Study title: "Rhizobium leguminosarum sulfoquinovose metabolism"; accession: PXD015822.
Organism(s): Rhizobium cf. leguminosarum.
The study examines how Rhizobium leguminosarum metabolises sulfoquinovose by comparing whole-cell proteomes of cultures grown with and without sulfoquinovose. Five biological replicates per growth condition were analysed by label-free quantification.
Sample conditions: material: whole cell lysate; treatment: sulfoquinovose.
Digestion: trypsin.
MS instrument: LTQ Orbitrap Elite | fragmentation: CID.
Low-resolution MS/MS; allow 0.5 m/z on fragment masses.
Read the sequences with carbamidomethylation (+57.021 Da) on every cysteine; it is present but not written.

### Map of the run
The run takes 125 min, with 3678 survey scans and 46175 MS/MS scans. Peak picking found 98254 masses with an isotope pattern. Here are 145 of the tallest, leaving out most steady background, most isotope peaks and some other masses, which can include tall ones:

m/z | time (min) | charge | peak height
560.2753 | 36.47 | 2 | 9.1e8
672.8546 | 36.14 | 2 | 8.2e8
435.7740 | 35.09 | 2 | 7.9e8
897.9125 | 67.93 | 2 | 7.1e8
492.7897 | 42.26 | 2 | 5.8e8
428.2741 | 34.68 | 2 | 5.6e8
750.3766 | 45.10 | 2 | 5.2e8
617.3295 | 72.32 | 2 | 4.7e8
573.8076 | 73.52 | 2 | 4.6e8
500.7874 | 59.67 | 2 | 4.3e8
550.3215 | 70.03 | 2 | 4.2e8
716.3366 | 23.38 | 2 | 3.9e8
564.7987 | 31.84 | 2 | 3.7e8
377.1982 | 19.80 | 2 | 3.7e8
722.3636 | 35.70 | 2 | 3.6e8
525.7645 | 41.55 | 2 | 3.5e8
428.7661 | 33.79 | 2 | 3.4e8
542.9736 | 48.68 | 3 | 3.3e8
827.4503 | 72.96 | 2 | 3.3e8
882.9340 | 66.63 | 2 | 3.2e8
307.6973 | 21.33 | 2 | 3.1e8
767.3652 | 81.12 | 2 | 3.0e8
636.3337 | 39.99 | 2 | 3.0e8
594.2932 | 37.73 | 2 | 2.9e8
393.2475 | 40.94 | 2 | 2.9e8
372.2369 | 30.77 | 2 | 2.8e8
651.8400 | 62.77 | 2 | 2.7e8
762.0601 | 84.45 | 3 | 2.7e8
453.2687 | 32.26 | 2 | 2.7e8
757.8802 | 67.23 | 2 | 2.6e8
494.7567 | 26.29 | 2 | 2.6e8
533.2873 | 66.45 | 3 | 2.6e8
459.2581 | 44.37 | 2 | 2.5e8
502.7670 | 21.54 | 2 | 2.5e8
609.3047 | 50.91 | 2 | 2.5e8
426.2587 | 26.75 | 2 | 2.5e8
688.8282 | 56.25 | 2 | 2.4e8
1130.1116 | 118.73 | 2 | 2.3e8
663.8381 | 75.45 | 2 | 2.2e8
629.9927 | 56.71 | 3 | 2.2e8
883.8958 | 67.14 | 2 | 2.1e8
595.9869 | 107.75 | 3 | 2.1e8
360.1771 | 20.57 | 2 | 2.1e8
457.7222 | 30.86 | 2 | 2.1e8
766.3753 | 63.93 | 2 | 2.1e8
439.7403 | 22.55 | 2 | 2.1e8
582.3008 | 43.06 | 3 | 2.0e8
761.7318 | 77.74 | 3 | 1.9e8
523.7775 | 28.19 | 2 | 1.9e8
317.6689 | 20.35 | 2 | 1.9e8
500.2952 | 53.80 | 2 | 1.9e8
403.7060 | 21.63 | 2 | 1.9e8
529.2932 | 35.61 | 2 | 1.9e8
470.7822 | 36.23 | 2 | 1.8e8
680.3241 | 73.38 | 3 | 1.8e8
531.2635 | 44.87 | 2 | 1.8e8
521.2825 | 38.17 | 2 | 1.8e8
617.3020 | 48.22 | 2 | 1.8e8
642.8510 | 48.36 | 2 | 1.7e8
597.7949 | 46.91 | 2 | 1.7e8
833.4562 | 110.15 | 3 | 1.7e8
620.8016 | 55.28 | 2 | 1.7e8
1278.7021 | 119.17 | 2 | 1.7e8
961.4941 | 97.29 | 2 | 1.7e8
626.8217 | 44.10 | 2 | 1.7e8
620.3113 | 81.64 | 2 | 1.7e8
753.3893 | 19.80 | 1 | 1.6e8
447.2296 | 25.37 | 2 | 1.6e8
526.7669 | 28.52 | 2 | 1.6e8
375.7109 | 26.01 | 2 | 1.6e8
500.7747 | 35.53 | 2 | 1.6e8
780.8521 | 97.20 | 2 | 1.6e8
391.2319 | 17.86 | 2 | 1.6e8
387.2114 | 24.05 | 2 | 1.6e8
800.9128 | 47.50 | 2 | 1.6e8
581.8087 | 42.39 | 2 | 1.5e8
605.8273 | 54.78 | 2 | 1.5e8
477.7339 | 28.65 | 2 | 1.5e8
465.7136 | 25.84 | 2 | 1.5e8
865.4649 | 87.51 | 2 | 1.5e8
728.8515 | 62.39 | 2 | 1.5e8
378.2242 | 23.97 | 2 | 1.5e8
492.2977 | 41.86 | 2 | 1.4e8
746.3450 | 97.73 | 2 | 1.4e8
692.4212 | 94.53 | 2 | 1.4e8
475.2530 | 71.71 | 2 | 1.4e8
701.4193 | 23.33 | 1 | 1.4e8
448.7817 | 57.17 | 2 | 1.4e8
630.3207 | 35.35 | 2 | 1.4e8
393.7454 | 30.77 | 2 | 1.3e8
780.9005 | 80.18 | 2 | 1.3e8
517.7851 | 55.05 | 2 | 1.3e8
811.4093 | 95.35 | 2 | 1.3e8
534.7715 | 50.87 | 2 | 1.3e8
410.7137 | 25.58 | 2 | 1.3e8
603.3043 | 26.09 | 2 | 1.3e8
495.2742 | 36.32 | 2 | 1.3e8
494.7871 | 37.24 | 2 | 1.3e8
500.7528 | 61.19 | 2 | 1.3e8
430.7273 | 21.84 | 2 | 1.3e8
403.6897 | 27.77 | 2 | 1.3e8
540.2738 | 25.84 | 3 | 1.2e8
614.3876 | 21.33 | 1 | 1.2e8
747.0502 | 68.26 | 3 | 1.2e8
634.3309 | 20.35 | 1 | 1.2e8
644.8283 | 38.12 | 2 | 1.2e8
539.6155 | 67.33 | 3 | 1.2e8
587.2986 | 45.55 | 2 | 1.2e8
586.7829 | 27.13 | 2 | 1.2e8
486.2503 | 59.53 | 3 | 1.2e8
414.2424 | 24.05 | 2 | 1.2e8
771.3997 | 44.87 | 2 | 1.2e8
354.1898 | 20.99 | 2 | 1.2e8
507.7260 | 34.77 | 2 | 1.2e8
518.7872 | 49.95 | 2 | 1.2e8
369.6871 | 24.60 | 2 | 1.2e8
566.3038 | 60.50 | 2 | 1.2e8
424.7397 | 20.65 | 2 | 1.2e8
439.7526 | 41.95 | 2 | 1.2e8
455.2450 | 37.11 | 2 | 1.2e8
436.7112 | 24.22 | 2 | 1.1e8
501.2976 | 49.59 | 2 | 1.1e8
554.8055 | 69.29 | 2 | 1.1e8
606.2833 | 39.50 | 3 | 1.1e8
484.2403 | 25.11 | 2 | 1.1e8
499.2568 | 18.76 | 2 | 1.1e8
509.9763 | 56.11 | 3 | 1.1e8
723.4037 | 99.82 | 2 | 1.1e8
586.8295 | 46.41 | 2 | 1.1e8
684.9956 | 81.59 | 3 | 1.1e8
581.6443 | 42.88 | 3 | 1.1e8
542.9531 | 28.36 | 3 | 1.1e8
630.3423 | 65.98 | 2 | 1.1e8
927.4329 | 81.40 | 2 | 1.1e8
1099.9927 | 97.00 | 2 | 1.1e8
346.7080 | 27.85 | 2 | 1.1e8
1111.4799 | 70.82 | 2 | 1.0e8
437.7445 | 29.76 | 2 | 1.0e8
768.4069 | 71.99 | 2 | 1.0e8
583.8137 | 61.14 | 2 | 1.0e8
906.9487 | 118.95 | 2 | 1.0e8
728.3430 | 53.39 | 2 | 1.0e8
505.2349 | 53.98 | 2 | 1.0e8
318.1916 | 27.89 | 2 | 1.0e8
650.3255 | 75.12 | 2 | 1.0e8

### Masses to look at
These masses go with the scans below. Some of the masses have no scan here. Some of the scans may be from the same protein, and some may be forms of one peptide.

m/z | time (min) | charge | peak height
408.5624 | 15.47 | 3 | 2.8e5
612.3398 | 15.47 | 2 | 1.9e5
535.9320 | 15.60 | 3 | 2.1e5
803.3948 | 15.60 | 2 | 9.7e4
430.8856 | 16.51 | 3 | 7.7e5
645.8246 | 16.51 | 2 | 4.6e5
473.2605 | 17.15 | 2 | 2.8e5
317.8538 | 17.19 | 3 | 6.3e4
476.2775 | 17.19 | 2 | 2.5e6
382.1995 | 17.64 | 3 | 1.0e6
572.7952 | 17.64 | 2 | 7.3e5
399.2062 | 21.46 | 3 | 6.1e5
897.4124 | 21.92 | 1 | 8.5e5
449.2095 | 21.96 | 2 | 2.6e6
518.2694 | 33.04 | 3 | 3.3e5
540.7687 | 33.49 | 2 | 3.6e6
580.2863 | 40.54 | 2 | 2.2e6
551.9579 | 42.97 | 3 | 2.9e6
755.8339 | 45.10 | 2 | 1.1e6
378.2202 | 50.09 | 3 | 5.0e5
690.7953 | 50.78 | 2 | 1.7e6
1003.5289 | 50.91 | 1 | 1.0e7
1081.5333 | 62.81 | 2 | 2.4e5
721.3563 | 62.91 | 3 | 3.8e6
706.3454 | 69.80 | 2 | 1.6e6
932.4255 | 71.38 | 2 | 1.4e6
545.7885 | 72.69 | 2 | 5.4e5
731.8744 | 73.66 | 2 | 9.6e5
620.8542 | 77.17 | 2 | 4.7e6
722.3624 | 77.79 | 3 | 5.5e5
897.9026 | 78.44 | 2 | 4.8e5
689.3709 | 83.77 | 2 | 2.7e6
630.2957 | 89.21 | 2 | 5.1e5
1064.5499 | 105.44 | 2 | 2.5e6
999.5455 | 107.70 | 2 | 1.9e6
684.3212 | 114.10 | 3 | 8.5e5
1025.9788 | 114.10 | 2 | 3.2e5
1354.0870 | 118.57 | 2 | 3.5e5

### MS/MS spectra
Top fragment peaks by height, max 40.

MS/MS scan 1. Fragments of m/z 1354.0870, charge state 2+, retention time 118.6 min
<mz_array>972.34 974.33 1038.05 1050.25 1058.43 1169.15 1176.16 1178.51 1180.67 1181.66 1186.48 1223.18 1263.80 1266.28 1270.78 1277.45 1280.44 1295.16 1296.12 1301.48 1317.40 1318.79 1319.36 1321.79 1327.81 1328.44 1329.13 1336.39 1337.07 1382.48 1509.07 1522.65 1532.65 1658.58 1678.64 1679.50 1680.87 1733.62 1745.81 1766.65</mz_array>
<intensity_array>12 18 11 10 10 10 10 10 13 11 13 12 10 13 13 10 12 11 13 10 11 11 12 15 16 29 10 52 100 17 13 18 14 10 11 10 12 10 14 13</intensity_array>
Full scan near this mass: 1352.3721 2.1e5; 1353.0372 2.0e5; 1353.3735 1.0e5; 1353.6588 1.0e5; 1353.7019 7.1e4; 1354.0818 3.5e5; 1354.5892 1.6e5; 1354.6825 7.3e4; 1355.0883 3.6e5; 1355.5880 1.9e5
Fragment annotation: no ion series assigned
Ranking: no confident match

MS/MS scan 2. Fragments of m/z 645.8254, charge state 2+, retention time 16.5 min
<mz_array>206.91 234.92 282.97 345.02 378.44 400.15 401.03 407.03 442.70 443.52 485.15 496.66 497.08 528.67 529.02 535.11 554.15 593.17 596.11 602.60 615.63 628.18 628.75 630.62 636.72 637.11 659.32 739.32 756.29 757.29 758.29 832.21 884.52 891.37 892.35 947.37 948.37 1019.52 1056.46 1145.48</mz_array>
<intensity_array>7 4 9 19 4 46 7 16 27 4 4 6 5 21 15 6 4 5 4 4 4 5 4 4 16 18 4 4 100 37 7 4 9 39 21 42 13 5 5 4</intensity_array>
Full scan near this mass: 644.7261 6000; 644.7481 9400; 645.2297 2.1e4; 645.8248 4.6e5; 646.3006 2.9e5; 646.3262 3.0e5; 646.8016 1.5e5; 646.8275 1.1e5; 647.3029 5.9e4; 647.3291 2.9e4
Fragment annotation: y(3) (400.15), y(6) (659.32), y(7) (756.29), y(8) (884.52), y(8)++ (442.70), y(10) (1056.46), y(10)++ (528.67), b(2) (234.92), b(4) (407.03), b(5) (535.11), b(9) (891.37), b(10) (1019.52), y(4)-H2O (497.08), y(5)-H2O (554.15), y(7)-NH3 (739.32), a(2) (206.91), prec-H2O++ (636.72), y(3) iso1 (401.03), y(7) iso1 (757.29), b(9) iso1 (892.35)
Ranking:
- SFGDKPSGDKPR (99%)

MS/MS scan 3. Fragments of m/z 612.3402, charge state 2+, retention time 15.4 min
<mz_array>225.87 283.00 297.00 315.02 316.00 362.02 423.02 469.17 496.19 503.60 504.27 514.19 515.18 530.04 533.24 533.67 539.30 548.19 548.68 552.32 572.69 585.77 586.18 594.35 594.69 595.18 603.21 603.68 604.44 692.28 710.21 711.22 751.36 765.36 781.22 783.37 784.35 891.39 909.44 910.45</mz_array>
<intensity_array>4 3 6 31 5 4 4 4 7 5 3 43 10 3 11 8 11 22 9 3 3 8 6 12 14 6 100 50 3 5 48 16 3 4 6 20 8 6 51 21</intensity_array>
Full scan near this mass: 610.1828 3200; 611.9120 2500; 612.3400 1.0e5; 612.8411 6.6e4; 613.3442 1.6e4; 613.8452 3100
Fragment annotation: y(3) (315.02), y(5) (514.19), y(8) (783.37), y(11)++ (533.24), b(7) (595.18), b(8) (710.21), b(9) (781.22), b(10) (909.44), b(12)++ (539.30), y(3)-H2O (297.00), y(8)-H2O (765.36), b(5)-H2O (423.02), b(8)-H2O (692.28), b(10)-H2O (891.39), prec-H2O++ (603.21), y(5) iso1 (515.18), b(8) iso1 (711.22), y(8) iso1 (784.35), b(10) iso1 (910.45)
Ranking:
- GTGPKPGDAKPAK (99%)

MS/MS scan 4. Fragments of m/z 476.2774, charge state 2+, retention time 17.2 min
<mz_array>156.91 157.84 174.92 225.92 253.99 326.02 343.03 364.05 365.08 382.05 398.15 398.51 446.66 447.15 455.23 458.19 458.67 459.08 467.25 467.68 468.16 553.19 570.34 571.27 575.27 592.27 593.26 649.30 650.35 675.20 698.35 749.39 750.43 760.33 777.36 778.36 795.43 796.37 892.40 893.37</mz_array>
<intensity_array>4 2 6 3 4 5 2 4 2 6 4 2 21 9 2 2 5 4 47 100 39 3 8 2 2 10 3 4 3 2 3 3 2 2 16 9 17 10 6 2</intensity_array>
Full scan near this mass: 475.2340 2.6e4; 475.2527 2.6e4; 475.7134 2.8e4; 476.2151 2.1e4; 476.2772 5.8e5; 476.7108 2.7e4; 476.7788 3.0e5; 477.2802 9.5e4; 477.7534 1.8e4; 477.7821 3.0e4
Fragment annotation: y(1) (174.92), y(5) (570.34), y(6) (698.35), y(7) (795.43), y(7)++ (398.15), b(2) (253.99), b(3) (382.05), b(5) (592.27), b(6) (649.30), b(7) (777.36), y(3)-NH3 (343.03), y(4)-H2O (455.23), y(5)-NH3 (553.19), b(3)-H2O (364.05), b(5)-NH3 (575.27), b(7)-NH3 (760.33), a(7) (749.39), prec-H2O++ (467.68), y(5) iso1 (571.27), b(5) iso1 (593.26), b(7) iso1 (778.36), y(7) iso1 (796.37)
Ranking:
- RPQPLGQR (99%)

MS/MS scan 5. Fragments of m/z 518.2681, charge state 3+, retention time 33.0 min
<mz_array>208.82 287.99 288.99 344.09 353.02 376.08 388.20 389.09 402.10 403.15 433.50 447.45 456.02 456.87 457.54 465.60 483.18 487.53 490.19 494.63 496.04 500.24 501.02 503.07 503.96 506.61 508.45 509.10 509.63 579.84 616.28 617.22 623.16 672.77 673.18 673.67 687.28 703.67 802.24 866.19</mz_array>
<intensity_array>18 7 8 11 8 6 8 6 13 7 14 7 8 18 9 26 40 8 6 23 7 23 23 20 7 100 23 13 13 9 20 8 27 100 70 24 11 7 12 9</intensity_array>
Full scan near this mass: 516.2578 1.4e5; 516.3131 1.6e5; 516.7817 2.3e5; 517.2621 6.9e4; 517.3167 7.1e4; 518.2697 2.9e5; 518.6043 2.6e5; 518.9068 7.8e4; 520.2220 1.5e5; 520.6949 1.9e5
Fragment annotation: y(3) (388.20), y(4) (503.07), y(5) (616.28), y(6) (687.28), y(6)++ (344.09), y(7) (802.24), y(7)++ (402.10), y(8)++ (465.60), y(10)++ (579.84), y(12)++ (672.77), y(13)+++ (494.63), b(2) (208.82), b(6) (623.16), b(7)++ (376.08), b(8) (866.19), b(8)++ (433.50), b(13)++ (703.67), b(5)-H2O (490.19), y(4) iso1 (503.96), y(5) iso1 (617.22)
Ranking:
- AHGEIDQDALDKLK (99%)

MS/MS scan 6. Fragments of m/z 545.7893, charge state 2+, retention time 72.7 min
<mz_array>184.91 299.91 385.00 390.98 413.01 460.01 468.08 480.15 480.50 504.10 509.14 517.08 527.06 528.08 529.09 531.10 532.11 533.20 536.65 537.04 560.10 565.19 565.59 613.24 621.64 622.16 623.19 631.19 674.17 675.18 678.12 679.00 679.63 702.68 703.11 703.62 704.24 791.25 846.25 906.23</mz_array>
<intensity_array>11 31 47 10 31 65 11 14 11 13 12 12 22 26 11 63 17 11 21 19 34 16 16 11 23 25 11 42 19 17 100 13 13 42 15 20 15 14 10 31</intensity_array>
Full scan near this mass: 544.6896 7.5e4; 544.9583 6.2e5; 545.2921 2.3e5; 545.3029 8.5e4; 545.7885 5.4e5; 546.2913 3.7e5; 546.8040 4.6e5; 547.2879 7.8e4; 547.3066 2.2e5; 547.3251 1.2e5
Fragment annotation: y(4) (460.01), y(5) (531.10), y(6) (678.12), y(7) (791.25), y(8) (906.23), b(2) (184.91), b(3) (299.91), b(4) (413.01), b(5) (560.10), b(6) (631.19), a(4) (385.00), prec-H2O++ (536.65), y(5) iso1 (532.11), y(6) iso1 (679.00)
Ranking:
- LADIFAPMGR (80%)

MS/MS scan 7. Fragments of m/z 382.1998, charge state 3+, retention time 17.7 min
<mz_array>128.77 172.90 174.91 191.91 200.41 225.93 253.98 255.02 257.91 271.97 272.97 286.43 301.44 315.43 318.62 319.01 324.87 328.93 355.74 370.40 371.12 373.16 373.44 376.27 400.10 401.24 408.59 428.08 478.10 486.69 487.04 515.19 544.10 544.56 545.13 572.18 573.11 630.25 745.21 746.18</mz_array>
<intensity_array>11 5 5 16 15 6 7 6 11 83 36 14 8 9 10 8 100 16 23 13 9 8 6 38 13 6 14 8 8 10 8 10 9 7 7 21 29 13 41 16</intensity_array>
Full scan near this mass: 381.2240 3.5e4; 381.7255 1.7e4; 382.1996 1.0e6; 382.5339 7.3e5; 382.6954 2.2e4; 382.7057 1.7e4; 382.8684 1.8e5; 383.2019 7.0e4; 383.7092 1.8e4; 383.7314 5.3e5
Fragment annotation: y(1) (174.91), y(2) (271.97), y(3) (400.10), y(4) (515.19), y(5) (572.18), y(5)++ (286.43), y(7)++ (408.59), y(8)++ (486.69), y(8)+++ (324.87), y(9)++ (544.10), b(2) (172.90), b(3) (328.93), b(5) (573.11), b(6) (630.25), b(6)++ (315.43), b(7) (745.21), b(7)++ (373.16), y(2)-H2O (253.98), b(8)-H2O++ (428.08), prec-H2O+++ (376.27), b(7) iso1 (746.18)
Ranking:
- GDRPFGDKPR (99%)

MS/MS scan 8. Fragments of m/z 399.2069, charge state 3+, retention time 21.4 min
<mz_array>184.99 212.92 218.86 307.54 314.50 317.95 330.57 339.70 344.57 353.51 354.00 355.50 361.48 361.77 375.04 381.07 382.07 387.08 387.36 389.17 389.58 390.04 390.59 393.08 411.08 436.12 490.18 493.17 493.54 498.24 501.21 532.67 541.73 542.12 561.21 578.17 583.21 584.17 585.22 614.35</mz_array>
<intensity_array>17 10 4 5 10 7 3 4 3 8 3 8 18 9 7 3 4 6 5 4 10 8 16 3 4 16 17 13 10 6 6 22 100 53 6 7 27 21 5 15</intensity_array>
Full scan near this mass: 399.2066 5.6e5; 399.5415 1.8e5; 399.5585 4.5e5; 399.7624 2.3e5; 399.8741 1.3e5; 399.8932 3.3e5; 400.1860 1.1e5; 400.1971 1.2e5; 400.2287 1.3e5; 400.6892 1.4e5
Fragment annotation: y(3) (375.04), y(4) (490.18), y(5) (561.21), y(7)++ (389.58), y(9)++ (493.17), y(10)++ (541.73), y(10)+++ (361.77), b(8)++ (411.08)
Ranking:
- LPAHDTADSIR (99%)

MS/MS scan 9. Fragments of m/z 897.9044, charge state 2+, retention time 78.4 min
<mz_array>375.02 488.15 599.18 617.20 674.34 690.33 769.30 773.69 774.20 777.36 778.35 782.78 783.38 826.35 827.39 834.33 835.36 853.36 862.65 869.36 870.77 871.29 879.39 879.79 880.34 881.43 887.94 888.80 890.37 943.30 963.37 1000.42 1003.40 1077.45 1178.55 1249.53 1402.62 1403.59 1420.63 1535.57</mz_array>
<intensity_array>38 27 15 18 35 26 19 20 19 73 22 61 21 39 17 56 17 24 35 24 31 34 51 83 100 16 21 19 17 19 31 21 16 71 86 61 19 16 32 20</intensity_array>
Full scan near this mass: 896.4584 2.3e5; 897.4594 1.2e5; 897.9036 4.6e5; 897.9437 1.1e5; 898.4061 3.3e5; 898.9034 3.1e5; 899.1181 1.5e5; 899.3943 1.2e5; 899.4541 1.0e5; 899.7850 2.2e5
Fragment annotation: y(3) (375.02), y(4) (488.15), y(5) (674.34), y(6) (834.33), y(7) (963.37), y(8) (1077.45), y(9) (1178.55), y(10) (1249.53), y(12)++ (782.78), b(5) (617.20), b(11) (1420.63), b(12) (1535.57), b(5)-H2O (599.18), b(8)-H2O (943.30), b(11)-H2O (1402.62), y(6) iso1 (835.36), b(11)-H2O iso1 (1403.59)
Ranking:
- ETWEATNECWIDLK (99%)

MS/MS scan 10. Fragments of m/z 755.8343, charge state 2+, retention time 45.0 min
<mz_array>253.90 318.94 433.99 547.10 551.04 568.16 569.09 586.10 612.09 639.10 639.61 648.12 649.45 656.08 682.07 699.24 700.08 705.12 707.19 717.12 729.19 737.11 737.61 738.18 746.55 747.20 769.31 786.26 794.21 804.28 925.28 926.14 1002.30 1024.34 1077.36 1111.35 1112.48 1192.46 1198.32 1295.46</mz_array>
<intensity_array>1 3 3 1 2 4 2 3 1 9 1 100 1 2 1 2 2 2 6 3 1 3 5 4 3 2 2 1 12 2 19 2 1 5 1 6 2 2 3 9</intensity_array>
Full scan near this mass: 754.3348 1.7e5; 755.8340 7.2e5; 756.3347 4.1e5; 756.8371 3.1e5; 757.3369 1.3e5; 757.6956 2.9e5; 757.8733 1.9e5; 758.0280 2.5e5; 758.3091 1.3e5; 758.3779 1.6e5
Fragment annotation: y(3) (318.94), y(4) (433.99), y(6) (707.19), y(7) (794.21), y(8) (925.28), y(9) (1024.34), y(10) (1111.35), y(11) (1198.32), y(12) (1295.46), y(12)++ (648.12), y(13)++ (705.12), b(6) (586.10), b(7) (717.12), b(8) (804.28), b(10) (1077.36), b(11) (1192.46), y(12)-H2O++ (639.10), b(6)-H2O (568.16), b(7)-H2O (699.24), b(8)-H2O (786.26), y(8) iso1 (926.14), y(10) iso1 (1112.48)
Ranking:
- TNPSSVMSCIDSGR (99%)

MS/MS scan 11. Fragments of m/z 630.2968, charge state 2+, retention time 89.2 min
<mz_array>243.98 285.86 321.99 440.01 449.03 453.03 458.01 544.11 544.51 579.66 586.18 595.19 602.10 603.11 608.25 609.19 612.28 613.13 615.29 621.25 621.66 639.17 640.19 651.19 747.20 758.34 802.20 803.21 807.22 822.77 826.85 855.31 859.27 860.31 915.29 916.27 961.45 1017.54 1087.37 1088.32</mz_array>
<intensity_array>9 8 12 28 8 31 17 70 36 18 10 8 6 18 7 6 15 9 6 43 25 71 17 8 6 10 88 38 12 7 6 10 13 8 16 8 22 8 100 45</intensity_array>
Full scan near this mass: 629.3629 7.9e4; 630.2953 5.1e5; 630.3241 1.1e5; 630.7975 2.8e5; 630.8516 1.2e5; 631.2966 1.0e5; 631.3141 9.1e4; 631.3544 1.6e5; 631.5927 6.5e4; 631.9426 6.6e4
Fragment annotation: y(2) (321.99), y(3) (453.03), y(4) (639.17), y(5) (802.20), y(6) (915.29), y(8) (1087.37), y(8)++ (544.11), y(9)++ (579.66), b(5) (458.01), b(7) (807.22), b(5)-H2O (440.01), b(6)-H2O (603.11), prec-H2O++ (621.25), y(4) iso1 (640.19), y(5) iso1 (803.21), y(6) iso1 (916.27), y(8) iso1 (1088.32)
Ranking:
- TAN(deam)GLYWMFR (95%)

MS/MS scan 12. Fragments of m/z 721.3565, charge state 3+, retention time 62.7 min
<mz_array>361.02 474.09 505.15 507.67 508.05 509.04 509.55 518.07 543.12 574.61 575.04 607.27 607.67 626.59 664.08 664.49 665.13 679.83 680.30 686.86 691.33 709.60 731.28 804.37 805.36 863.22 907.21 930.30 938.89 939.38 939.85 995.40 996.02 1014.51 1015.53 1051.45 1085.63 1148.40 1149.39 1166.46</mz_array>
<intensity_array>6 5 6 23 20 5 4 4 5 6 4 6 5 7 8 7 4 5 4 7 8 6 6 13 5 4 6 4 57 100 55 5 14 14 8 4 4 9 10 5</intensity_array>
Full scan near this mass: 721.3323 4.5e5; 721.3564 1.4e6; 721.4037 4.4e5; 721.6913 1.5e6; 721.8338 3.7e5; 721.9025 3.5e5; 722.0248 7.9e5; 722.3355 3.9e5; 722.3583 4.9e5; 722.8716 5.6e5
Fragment annotation: y(6) (691.33), y(7) (804.37), y(9) (1014.51), y(9)++ (507.67), y(16)++ (939.38), y(17)++ (995.40), b(5) (543.12), b(6) (680.30), b(10) (1148.40), b(12)++ (679.83), y(7) iso1 (805.36), y(9) iso1 (1015.53)
Ranking:
- TAIPCHYGTFPIIDQTAEK (90%)

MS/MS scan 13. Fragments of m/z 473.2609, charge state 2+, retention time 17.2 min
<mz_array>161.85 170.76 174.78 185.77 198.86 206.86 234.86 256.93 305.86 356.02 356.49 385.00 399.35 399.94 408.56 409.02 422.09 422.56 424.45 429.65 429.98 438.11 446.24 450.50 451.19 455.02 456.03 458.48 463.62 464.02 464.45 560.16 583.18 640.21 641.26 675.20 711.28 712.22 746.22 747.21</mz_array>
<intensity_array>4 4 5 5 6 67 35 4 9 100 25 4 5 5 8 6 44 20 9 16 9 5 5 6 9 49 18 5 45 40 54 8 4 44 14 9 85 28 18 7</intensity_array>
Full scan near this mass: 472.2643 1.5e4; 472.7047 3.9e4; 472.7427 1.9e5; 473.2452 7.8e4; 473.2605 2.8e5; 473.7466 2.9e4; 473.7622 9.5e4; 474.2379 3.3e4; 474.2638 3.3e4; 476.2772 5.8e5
Fragment annotation: y(5) (455.02), y(6) (583.18), y(7) (640.21), y(8) (711.28), y(8)++ (356.02), y(9)++ (429.65), b(2) (234.86), b(3) (305.86), y(5)-NH3 (438.11), a(2) (206.86), a(6) (560.16), prec-H2O++ (464.45), y(5) iso1 (456.03), y(7) iso1 (641.26), y(8) iso1 (712.22)
Ranking:
- SFAGKPGGPK (90%)

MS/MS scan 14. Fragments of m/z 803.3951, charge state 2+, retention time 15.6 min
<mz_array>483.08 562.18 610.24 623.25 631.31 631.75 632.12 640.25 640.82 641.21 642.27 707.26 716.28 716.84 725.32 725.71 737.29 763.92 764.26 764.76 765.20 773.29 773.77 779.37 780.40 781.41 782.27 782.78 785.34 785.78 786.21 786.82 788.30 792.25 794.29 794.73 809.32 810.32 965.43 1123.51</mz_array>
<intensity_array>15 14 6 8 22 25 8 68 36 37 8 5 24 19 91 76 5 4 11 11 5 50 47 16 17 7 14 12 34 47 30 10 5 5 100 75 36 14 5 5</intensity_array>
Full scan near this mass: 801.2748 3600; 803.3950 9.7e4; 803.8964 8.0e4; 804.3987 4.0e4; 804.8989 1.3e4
Fragment annotation: y(12) (1123.51), y(13)++ (640.25), b(5) (483.08), b(9) (809.32), b(10) (965.43), b(16)++ (716.28), y(7)-H2O (623.25), y(8)-H2O (779.37), y(8)-NH3 (780.40), y(13)-H2O++ (631.31), b(9)-NH3 (792.25), b(6)-H2O or y(12)++ (562.18), prec-H2O++ (794.29), y(8)-NH3 iso1 (781.41), b(9) iso1 (810.32)
Ranking:
- PGGDRPGGDRPAGGPSR (90%)

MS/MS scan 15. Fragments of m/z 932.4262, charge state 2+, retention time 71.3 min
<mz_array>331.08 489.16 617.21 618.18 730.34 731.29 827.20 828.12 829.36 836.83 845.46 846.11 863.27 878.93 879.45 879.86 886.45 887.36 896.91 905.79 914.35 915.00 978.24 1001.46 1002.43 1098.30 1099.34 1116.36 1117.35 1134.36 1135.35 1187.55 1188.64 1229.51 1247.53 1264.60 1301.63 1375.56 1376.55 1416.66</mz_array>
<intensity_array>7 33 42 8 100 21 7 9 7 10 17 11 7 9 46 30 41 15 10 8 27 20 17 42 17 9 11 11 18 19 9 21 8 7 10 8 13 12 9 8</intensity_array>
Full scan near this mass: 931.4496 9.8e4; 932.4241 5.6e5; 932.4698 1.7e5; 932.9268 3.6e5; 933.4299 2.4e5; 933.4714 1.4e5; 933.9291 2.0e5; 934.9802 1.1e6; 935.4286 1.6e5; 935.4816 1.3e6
Fragment annotation: y(3) (331.08), y(5) (489.16), y(6) (617.21), y(7) (730.34), y(9) (886.45), y(10) (1001.46), y(11) (1187.55), y(12) (1301.63), y(13) (1416.66), y(16)++ (845.46), b(8) (863.27), b(9) (978.24), b(11) (1134.36), b(12) (1247.53), b(13) (1375.56), y(17)-H2O++ (879.86), b(8)-NH3 (846.11), b(11)-H2O (1116.36), b(11)-NH3 (1117.35), b(12)-H2O (1229.51), y(6) iso1 (618.18), y(7) iso1 (731.29), y(9) iso1 (887.36), y(10) iso1 (1002.43), b(11) iso1 (1135.35), y(11) iso1 (1188.64), b(13) iso1 (1376.55)
Ranking:
- SSTGDDNWDGVLQSAGVR (99%)

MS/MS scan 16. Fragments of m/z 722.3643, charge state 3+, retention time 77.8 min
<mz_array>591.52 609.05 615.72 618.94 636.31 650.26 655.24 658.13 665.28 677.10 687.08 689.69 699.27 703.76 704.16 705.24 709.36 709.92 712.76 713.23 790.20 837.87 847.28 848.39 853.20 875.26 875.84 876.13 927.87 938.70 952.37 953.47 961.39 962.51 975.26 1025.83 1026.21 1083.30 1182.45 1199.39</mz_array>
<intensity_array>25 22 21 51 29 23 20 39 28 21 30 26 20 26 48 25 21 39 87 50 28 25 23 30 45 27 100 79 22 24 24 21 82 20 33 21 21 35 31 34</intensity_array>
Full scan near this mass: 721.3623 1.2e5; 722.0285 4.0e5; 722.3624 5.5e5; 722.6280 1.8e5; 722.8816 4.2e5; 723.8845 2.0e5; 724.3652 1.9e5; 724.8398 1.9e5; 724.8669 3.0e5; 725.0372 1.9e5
Fragment annotation: no ion series assigned
Ranking: not identified

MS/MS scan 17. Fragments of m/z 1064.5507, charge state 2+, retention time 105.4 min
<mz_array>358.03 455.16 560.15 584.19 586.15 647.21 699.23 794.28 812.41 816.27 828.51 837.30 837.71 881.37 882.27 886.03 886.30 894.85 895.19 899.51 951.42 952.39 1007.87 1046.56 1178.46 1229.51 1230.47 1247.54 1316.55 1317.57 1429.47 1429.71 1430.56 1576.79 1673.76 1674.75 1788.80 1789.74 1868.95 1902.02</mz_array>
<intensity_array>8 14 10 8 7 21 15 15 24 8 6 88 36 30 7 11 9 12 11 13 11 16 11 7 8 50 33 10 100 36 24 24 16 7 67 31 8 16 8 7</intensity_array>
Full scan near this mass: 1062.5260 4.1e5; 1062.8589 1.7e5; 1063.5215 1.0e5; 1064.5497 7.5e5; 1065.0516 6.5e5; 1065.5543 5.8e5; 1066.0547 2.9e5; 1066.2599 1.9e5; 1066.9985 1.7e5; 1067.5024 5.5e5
Fragment annotation: y(5) (560.15), y(6) (647.21), y(7) (794.28), y(8) (881.37), y(9) (952.39), y(11) (1229.51), y(12) (1316.55), y(13) (1429.47), y(14) (1576.79), y(15) (1673.76), y(15)++ (837.30), y(16) (1788.80), y(16)++ (894.85), y(17) (1902.02), y(17)++ (951.42), y(18)++ (1007.87), b(4) (455.16), b(6) (699.23), b(7) (812.41), b(8) (899.51), b(11) (1247.54), b(17) (1868.95), y(3)-NH3 (358.03), y(15)-H2O++ (828.51), y(16)-H2O++ (886.03), y(8) iso1 (882.27), y(11) iso1 (1230.47), y(12) iso1 (1317.57), y(15) iso1 (1674.75)
Ranking:
- ILLDPFLSYNASFSGQDIK (99%)

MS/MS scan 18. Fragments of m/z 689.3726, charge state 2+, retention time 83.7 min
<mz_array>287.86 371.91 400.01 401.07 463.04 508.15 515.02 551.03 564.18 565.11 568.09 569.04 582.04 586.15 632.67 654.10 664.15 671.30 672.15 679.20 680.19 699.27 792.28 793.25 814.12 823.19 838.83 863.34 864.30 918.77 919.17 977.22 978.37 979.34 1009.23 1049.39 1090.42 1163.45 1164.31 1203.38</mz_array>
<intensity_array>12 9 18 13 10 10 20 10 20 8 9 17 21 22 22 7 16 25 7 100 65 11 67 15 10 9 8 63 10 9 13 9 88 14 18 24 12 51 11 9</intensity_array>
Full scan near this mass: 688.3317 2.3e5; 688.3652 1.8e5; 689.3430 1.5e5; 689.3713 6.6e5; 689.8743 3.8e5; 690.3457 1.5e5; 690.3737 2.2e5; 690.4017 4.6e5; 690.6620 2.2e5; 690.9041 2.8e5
Fragment annotation: y(4) (564.18), y(5) (679.20), y(6) (792.28), y(7) (863.34), y(8) (978.37), y(9) (1049.39), y(10) (1163.45), y(11)++ (632.67), b(4) (400.01), b(5) (515.02), b(6) (586.15), b(7) (699.27), b(8) (814.12), b(9) (977.22), b(10) (1090.42), b(11) (1203.38), b(6)-H2O (568.09), b(6)-NH3 (569.04), y(4) iso1 (565.11), y(6) iso1 (793.25), y(7) iso1 (864.30), y(8) iso1 (979.34), y(10) iso1 (1164.31)
Ranking:
- LTNADAIDYLLR (99%)

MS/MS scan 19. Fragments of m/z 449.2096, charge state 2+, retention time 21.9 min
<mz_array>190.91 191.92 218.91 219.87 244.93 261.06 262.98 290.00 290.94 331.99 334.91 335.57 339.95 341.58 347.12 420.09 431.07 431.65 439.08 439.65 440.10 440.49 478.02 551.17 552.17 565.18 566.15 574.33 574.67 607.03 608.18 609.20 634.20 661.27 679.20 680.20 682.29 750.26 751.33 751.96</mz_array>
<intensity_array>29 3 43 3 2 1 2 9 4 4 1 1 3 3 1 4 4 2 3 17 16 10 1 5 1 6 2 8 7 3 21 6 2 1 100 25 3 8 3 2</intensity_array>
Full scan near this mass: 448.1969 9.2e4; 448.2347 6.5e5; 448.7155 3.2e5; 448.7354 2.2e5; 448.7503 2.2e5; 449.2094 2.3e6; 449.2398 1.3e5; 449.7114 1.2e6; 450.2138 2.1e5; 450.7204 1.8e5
Fragment annotation: y(4) (420.09), y(5) (551.17), y(6) (608.18), y(7) (679.20), y(8) (750.26), b(2) (218.91), b(3) (290.00), b(6) (607.03), a(2) (190.91), prec-H2O++ (440.10), y(5) iso1 (552.17), y(6) iso1 (609.20), y(7) iso1 (680.20)
Ranking:
- FAAGMEGSK (99%)

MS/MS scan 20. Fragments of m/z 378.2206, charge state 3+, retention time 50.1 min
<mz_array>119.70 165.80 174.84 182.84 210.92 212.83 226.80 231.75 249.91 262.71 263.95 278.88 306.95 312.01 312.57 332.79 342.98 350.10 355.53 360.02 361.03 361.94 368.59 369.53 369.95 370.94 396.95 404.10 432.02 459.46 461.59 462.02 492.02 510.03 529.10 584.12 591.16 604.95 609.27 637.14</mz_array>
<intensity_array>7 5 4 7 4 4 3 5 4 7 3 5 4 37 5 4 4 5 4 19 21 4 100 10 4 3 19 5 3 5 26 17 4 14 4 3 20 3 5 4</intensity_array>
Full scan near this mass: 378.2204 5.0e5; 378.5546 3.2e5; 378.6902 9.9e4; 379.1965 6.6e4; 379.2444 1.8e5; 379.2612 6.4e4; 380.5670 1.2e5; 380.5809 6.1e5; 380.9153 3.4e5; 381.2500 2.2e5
Fragment annotation: y(6)++ or b(7)++ (368.59), b(4) or y(3) (396.95), b(5) or y(4) (510.03)
Ranking:
- DHSGLLLHLK (30%)
- LVAAAFTNLGR (10%)
Different peptides fit this precursor.

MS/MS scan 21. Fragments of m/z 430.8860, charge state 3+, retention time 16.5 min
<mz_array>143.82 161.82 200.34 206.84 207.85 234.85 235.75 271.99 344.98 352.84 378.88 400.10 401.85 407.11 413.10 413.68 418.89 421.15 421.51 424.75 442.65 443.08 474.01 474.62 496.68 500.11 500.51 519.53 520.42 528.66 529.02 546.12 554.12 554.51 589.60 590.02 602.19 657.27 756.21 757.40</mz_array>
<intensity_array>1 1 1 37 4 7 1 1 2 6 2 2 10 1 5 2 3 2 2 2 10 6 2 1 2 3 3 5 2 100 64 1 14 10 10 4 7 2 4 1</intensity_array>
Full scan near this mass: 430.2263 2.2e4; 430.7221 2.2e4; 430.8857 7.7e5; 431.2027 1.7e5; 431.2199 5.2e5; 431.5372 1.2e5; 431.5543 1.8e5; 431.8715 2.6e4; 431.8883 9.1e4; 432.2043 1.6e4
Same neutral mass as scan 2, in a different charge state and at about the same time. Recurring here: scan 2's b(2), y(3), y(7), y(8)++ and y(10)++.
Fragment annotation: y(3) (400.10), y(7) (756.21), y(8)++ (442.65), y(9)++ (500.11), y(10)++ (528.66), y(10)+++ (352.84), y(11)++ (602.19), y(11)+++ (401.85), b(2) (234.85), y(5)-H2O (554.12), a(2) (206.84), y(7) iso1 (757.40)
Ranking:
- SFGDKPSGDKPR (99%)

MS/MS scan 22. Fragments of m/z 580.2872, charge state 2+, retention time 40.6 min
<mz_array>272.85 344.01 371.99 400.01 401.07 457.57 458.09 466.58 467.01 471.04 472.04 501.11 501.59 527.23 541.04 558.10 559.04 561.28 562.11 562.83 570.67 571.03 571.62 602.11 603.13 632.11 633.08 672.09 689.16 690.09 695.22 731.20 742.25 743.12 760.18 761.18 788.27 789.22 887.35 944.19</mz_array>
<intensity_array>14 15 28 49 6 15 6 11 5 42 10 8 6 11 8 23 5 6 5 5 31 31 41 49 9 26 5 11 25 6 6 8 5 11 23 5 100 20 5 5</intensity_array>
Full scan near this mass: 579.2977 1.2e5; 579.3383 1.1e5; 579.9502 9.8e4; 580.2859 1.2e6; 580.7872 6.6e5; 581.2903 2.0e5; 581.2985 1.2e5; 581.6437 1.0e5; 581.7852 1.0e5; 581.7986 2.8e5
Fragment annotation: y(4) (400.01), y(5) (471.04), y(6) (602.11), y(7) (788.27), y(8) (887.35), y(9)++ (501.11), b(3) (272.85), b(4) (371.99), b(5) (558.10), b(6) (689.16), b(7) (760.18), b(5)-NH3 (541.04), b(6)-NH3 (672.09), b(7)-H2O (742.25), b(7)-NH3 (743.12), a(4) (344.01), prec-H2O++ (571.03), y(4) iso1 (401.07), y(5) iso1 (472.04), b(5) iso1 (559.04), y(6) iso1 (603.13), b(6) iso1 (690.09), b(7) iso1 (761.18), y(7) iso1 (789.22)
Ranking:
- SANVWMAPGAR (99%)

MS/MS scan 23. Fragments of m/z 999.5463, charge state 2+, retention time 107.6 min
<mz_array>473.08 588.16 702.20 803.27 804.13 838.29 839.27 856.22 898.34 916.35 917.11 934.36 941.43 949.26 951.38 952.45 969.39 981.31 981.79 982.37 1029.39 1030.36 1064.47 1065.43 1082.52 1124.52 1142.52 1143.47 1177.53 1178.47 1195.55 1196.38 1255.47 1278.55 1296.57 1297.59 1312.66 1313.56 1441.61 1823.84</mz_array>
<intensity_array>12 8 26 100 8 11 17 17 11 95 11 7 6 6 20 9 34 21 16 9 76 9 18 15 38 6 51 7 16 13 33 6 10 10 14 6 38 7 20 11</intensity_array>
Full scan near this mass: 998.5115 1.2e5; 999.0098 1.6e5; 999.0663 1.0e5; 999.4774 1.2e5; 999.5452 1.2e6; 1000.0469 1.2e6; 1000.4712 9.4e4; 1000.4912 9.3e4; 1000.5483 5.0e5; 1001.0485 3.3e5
Fragment annotation: y(5) (473.08), y(6) (588.16), y(7) (702.20), y(8) (803.27), y(9) (916.35), y(10) (1029.39), y(11) (1142.52), y(12) (1255.47), y(13) (1312.66), y(14) (1441.61), b(8) (856.22), b(9) (969.39), b(10) (1082.52), b(11) (1195.55), b(12) (1296.57), b(18) (1823.84), y(9)-H2O (898.34), y(11)-H2O (1124.52), b(8)-H2O (838.29), b(8)-NH3 (839.27), b(9)-H2O (951.38), b(10)-H2O (1064.47), b(11)-H2O (1177.53), b(12)-H2O (1278.55), a(9) (941.43), y(8) iso1 (804.13), b(9)-H2O iso1 (952.45), y(10) iso1 (1030.36), y(11) iso1 (1143.47), b(11)-H2O iso1 (1178.47), b(11) iso1 (1196.38), b(12) iso1 (1297.59), y(13) iso1 (1313.56)
Ranking:
- LDINTEGLLLLTNDGGLAR (99%)

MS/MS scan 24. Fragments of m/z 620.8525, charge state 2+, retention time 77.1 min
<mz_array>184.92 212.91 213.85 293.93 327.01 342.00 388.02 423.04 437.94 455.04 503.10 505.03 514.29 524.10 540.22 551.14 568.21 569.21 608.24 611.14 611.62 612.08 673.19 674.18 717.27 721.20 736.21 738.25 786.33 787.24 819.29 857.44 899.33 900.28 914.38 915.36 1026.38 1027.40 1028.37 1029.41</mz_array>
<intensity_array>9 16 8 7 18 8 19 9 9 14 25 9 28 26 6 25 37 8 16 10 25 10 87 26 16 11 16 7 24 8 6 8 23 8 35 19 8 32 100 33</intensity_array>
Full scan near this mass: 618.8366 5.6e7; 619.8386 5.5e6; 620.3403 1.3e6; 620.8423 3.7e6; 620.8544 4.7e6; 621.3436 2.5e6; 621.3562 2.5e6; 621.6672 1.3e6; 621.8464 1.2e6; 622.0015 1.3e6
Fragment annotation: y(3) (388.02), y(4) (503.10), y(6) (673.19), y(7) (786.33), y(8) (857.44), y(9) (914.38), y(10) (1027.40), y(10)++ (514.29), b(3) (327.01), b(5) (455.04), b(6) (568.21), b(8) (738.25), b(5)-NH3 (437.94), b(6)-NH3 (551.14), b(7)-NH3 (608.24), b(8)-NH3 (721.20), a(6) (540.22), prec-H2O++ (611.62), b(6) iso1 (569.21), y(6) iso1 (674.18), y(7) iso1 (787.24), y(9) iso1 (915.36)
Ranking:
- NVLGALGLDVNR (99%)

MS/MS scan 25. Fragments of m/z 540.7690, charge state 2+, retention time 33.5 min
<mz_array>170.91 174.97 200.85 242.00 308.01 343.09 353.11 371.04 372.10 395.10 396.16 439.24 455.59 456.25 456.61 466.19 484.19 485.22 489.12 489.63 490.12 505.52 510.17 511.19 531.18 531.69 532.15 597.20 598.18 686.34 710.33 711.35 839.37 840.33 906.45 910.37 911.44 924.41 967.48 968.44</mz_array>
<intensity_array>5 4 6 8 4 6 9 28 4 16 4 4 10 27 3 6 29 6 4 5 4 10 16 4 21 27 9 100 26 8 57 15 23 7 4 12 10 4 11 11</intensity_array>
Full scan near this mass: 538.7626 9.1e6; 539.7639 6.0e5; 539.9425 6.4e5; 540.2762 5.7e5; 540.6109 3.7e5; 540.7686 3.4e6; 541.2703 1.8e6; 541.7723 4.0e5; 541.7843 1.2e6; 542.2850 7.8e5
Fragment annotation: y(1) (174.97), y(3) (395.10), y(4) (510.17), y(5) (597.20), y(6) (710.33), y(7) (839.37), y(8) (910.37), y(8)++ (455.59), y(9) (967.48), b(3) (242.00), b(4) (371.04), b(5) (484.19), b(7) (686.34), b(9) (906.45), b(4)-H2O (353.11), b(5)-H2O (466.19), a(4) (343.09), prec-H2O++ (531.69), b(4) iso1 (372.10), y(3) iso1 (396.16), b(5) iso1 (485.22), y(4) iso1 (511.19), y(5) iso1 (598.18), y(6) iso1 (711.35), y(7) iso1 (840.33)
Ranking:
- LGAEISDGYR (99%)

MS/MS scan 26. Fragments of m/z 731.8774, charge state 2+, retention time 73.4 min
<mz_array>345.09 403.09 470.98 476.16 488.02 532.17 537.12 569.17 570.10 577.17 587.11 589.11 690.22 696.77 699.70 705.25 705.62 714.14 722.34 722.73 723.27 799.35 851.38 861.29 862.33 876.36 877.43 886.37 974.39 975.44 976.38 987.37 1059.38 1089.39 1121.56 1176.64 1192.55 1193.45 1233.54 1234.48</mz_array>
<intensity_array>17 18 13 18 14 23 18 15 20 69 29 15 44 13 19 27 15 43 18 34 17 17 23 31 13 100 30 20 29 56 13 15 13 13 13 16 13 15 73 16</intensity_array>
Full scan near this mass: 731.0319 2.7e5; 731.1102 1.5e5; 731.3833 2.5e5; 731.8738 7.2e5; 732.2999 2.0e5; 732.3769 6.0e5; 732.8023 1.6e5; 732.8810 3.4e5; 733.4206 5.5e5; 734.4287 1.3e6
Fragment annotation: y(3) (345.09), y(4) (476.16), y(5) (577.17), y(6) (690.22), y(7) (876.36), y(8) (975.44), y(9) (1089.39), y(10) (1176.64), y(11) (1233.54), b(5) (488.02), b(6) (587.11), b(8) (886.37), b(9) (987.37), b(6)-H2O (569.17), b(6)-NH3 (570.10), prec-H2O++ (722.73), y(7) iso1 (877.43), y(8) iso1 (976.38), y(11) iso1 (1234.48)
Ranking:
- TQGSNVWITMGLR (99%)

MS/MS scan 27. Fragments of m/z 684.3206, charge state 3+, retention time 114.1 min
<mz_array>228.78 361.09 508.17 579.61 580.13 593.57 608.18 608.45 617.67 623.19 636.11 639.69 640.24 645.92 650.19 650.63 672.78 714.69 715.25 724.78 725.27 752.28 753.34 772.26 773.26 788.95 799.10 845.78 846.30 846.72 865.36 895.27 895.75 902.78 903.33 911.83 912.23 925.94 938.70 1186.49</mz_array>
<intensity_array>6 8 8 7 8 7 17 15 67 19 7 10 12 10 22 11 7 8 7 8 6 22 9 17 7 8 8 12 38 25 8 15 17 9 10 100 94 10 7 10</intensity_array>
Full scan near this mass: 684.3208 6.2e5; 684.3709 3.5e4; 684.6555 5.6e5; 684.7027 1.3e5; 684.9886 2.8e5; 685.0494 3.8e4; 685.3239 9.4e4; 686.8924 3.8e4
Fragment annotation: y(3) (361.09), y(4) (508.17), y(5) (623.19), y(6) (752.28), y(7) (865.36), y(10)++ (639.69), y(12)++ (724.78), y(13)++ (788.95), y(14)++ (846.72), y(15)++ (911.83), y(15)+++ (608.45), b(10) (1186.49), b(10)++ (593.57), b(11)++ (650.19), b(12)++ (714.69), b(13)++ (772.26), b(14)++ (845.78), b(15)++ (895.75), b(16)++ (938.70), y(15)-NH3++ or y(15)-H2O++ (903.33), y(6) iso1 (753.34)
Ranking:
- DIMDQGLHEFLEDFVSR (99%)

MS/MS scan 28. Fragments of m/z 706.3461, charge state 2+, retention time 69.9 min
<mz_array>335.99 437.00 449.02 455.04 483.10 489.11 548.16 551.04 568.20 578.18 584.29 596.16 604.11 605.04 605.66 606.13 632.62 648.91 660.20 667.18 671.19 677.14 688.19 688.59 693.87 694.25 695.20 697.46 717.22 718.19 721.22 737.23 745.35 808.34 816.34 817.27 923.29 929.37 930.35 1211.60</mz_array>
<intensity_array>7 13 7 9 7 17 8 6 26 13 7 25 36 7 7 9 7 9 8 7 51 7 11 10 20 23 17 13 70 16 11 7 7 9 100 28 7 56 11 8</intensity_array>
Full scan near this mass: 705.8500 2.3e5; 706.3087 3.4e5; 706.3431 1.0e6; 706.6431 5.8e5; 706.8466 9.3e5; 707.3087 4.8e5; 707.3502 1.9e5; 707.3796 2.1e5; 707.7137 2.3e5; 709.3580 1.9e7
Fragment annotation: no ion series assigned
Ranking: unknown

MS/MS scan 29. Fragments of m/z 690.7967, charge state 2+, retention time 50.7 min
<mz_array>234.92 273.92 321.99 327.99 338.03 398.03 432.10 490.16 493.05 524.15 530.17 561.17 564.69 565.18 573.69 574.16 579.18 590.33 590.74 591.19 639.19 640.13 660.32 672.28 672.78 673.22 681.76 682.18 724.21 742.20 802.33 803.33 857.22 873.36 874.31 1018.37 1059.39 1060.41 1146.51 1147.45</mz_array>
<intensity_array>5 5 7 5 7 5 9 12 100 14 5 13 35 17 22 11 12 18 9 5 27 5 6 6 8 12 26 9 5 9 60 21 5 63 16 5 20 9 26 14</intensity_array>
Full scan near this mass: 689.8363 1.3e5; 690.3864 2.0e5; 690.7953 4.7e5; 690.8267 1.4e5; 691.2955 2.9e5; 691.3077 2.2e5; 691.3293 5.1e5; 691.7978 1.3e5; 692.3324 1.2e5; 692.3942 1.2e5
Fragment annotation: y(2) (338.03), y(4) (524.15), y(5) (639.19), y(6) (802.33), y(7) (873.36), y(8) (1059.39), y(8)++ (530.17), y(9) (1146.51), y(9)++ (573.69), b(2) (234.92), b(3) (321.99), b(5) (579.18), b(6) (742.20), b(7) (857.22), y(9)-H2O++ (564.69), b(4)-H2O (490.16), b(5)-H2O (561.17), b(6)-H2O (724.21), prec-H2O++ (681.76), y(5) iso1 (640.13), y(6) iso1 (803.33), y(7) iso1 (874.31), y(8) iso1 (1060.41), y(9) iso1 (1147.45)
Ranking:
- AYSWAYDGEYR (99%)

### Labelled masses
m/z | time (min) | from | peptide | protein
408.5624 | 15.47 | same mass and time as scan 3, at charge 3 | GTGPKPGDAKPAK | Pseudouridine synthase (A0A7Y2RB16)
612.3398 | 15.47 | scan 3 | GTGPKPGDAKPAK | Pseudouridine synthase (A0A7Y2RB16)
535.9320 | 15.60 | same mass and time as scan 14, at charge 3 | PGGDRPGGDRPAGGPSR | Pseudouridine synthase (A0A7Y2RB16)
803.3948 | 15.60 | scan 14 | PGGDRPGGDRPAGGPSR | Pseudouridine synthase (A0A7Y2RB16)
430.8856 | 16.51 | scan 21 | SFGDKPSGDKPR | a variant or close relative of Pseudouridine synthase (A0A7Y2RB16)
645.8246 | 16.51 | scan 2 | SFGDKPSGDKPR | a variant or close relative of Pseudouridine synthase (A0A7Y2RB16)
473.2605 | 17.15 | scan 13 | SFAGKPGGPK | Pseudouridine synthase (A0A7Y2RB16)
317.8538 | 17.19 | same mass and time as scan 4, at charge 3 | RPQPLGQR | Pseudouridine synthase (A0A7Y2RB16)
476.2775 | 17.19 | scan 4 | RPQPLGQR | Pseudouridine synthase (A0A7Y2RB16)
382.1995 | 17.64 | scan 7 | GDRPFGDKPR | Pseudouridine synthase (A0A7Y2RB16)
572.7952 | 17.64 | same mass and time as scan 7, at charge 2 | GDRPFGDKPR | Pseudouridine synthase (A0A7Y2RB16)
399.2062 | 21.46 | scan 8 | LPAHDTADSIR | DUF403 domain-containing protein (A0A6L9UTX6)
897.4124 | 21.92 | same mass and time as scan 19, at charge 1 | FAAGMEGSK | UPF0173 metal-dependent hydrolase HLI17_11110 (A0A7Y2W5M2)
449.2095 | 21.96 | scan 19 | FAAGMEGSK | UPF0173 metal-dependent hydrolase HLI17_11110 (A0A7Y2W5M2)
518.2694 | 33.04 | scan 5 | AHGEIDQDALDKLK | Pseudouridine synthase (A0A7Y2RB16)
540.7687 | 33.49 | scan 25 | LGAEISDGYR | DUF403 domain-containing protein (A0A6L9UTX6)
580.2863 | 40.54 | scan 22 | SANVWMAPGAR | Pseudouridine synthase (A0A7Y2RB16)
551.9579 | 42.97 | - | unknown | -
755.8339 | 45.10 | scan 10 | TNPSSVMSCIDSGR | DUF403 domain-containing protein (A0A6L9UTX6)
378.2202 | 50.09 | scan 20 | DHSGLLLHLK (only a guess) | NAD-binding protein (A0A7K3VEE2), if the peptide is right
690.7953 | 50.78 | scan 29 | AYSWAYDGEYR | DUF403 domain-containing protein (A0A6L9UTX6)
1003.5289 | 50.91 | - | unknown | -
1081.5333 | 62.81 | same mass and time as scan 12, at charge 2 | TAIPCHYGTFPIIDQTAEK | UPF0173 metal-dependent hydrolase HLI17_11110 (A0A7Y2W5M2)
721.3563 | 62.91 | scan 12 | TAIPCHYGTFPIIDQTAEK | UPF0173 metal-dependent hydrolase HLI17_11110 (A0A7Y2W5M2)
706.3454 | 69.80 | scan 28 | unknown | -
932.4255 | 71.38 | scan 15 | SSTGDDNWDGVLQSAGVR | DUF403 domain-containing protein (A0A6L9UTX6)
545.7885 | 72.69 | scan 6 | LADIFAPMGR (uncertain) | NAD-binding protein (A0A7K3VEE2), if the peptide is right
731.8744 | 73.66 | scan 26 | TQGSNVWITMGLR | Pseudouridine synthase (A0A7Y2RB16)
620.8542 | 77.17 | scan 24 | NVLGALGLDVNR | Pseudouridine synthase (A0A7Y2RB16)
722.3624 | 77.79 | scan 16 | unknown | -
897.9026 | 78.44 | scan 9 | ETWEATNECWIDLK | DUF403 domain-containing protein (A0A6L9UTX6)
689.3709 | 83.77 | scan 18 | LTNADAIDYLLR | DUF403 domain-containing protein (A0A6L9UTX6)
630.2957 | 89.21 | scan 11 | TAN(deam)GLYWMFR | DUF403 domain-containing protein (A0A6L9UTX6)
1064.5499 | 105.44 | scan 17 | ILLDPFLSYNASFSGQDIK | UPF0173 metal-dependent hydrolase HLI17_11110 (A0A7Y2W5M2)
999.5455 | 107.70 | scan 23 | LDINTEGLLLLTNDGGLAR | Pseudouridine synthase (A0A7Y2RB16)
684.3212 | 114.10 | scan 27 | DIMDQGLHEFLEDFVSR | DUF403 domain-containing protein (A0A6L9UTX6)
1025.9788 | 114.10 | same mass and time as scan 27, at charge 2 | DIMDQGLHEFLEDFVSR | DUF403 domain-containing protein (A0A6L9UTX6)
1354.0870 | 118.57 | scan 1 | unknown | -

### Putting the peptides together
- Scans 2, 3, 4, 5, 7, 13, 14, 21, 22, 23, 24 and 26: 11 peptides of Pseudouridine synthase (HLI17_30290, A0A7Y2RB16, Rhizobium laguerreae) or of its close relatives.
- Scans 8, 9, 10, 11, 15, 18, 25, 27 and 29: 9 peptides of DUF403 domain-containing protein (GR257_12830, A0A6L9UTX6, Rhizobium leguminosarum). These scans cover residues 5-14, 37-54, 64-75, 78-91, 104-117, 211-221, 261-271, 281-297 and 301-310 of its 313 residues.
- Scans 12, 17 and 19: 3 peptides of UPF0173 metal-dependent hydrolase HLI17_11110 (HLI17_11110, A0A7Y2W5M2, Rhizobium laguerreae). These scans cover residues 20-38 and 193-220 of its 234 residues.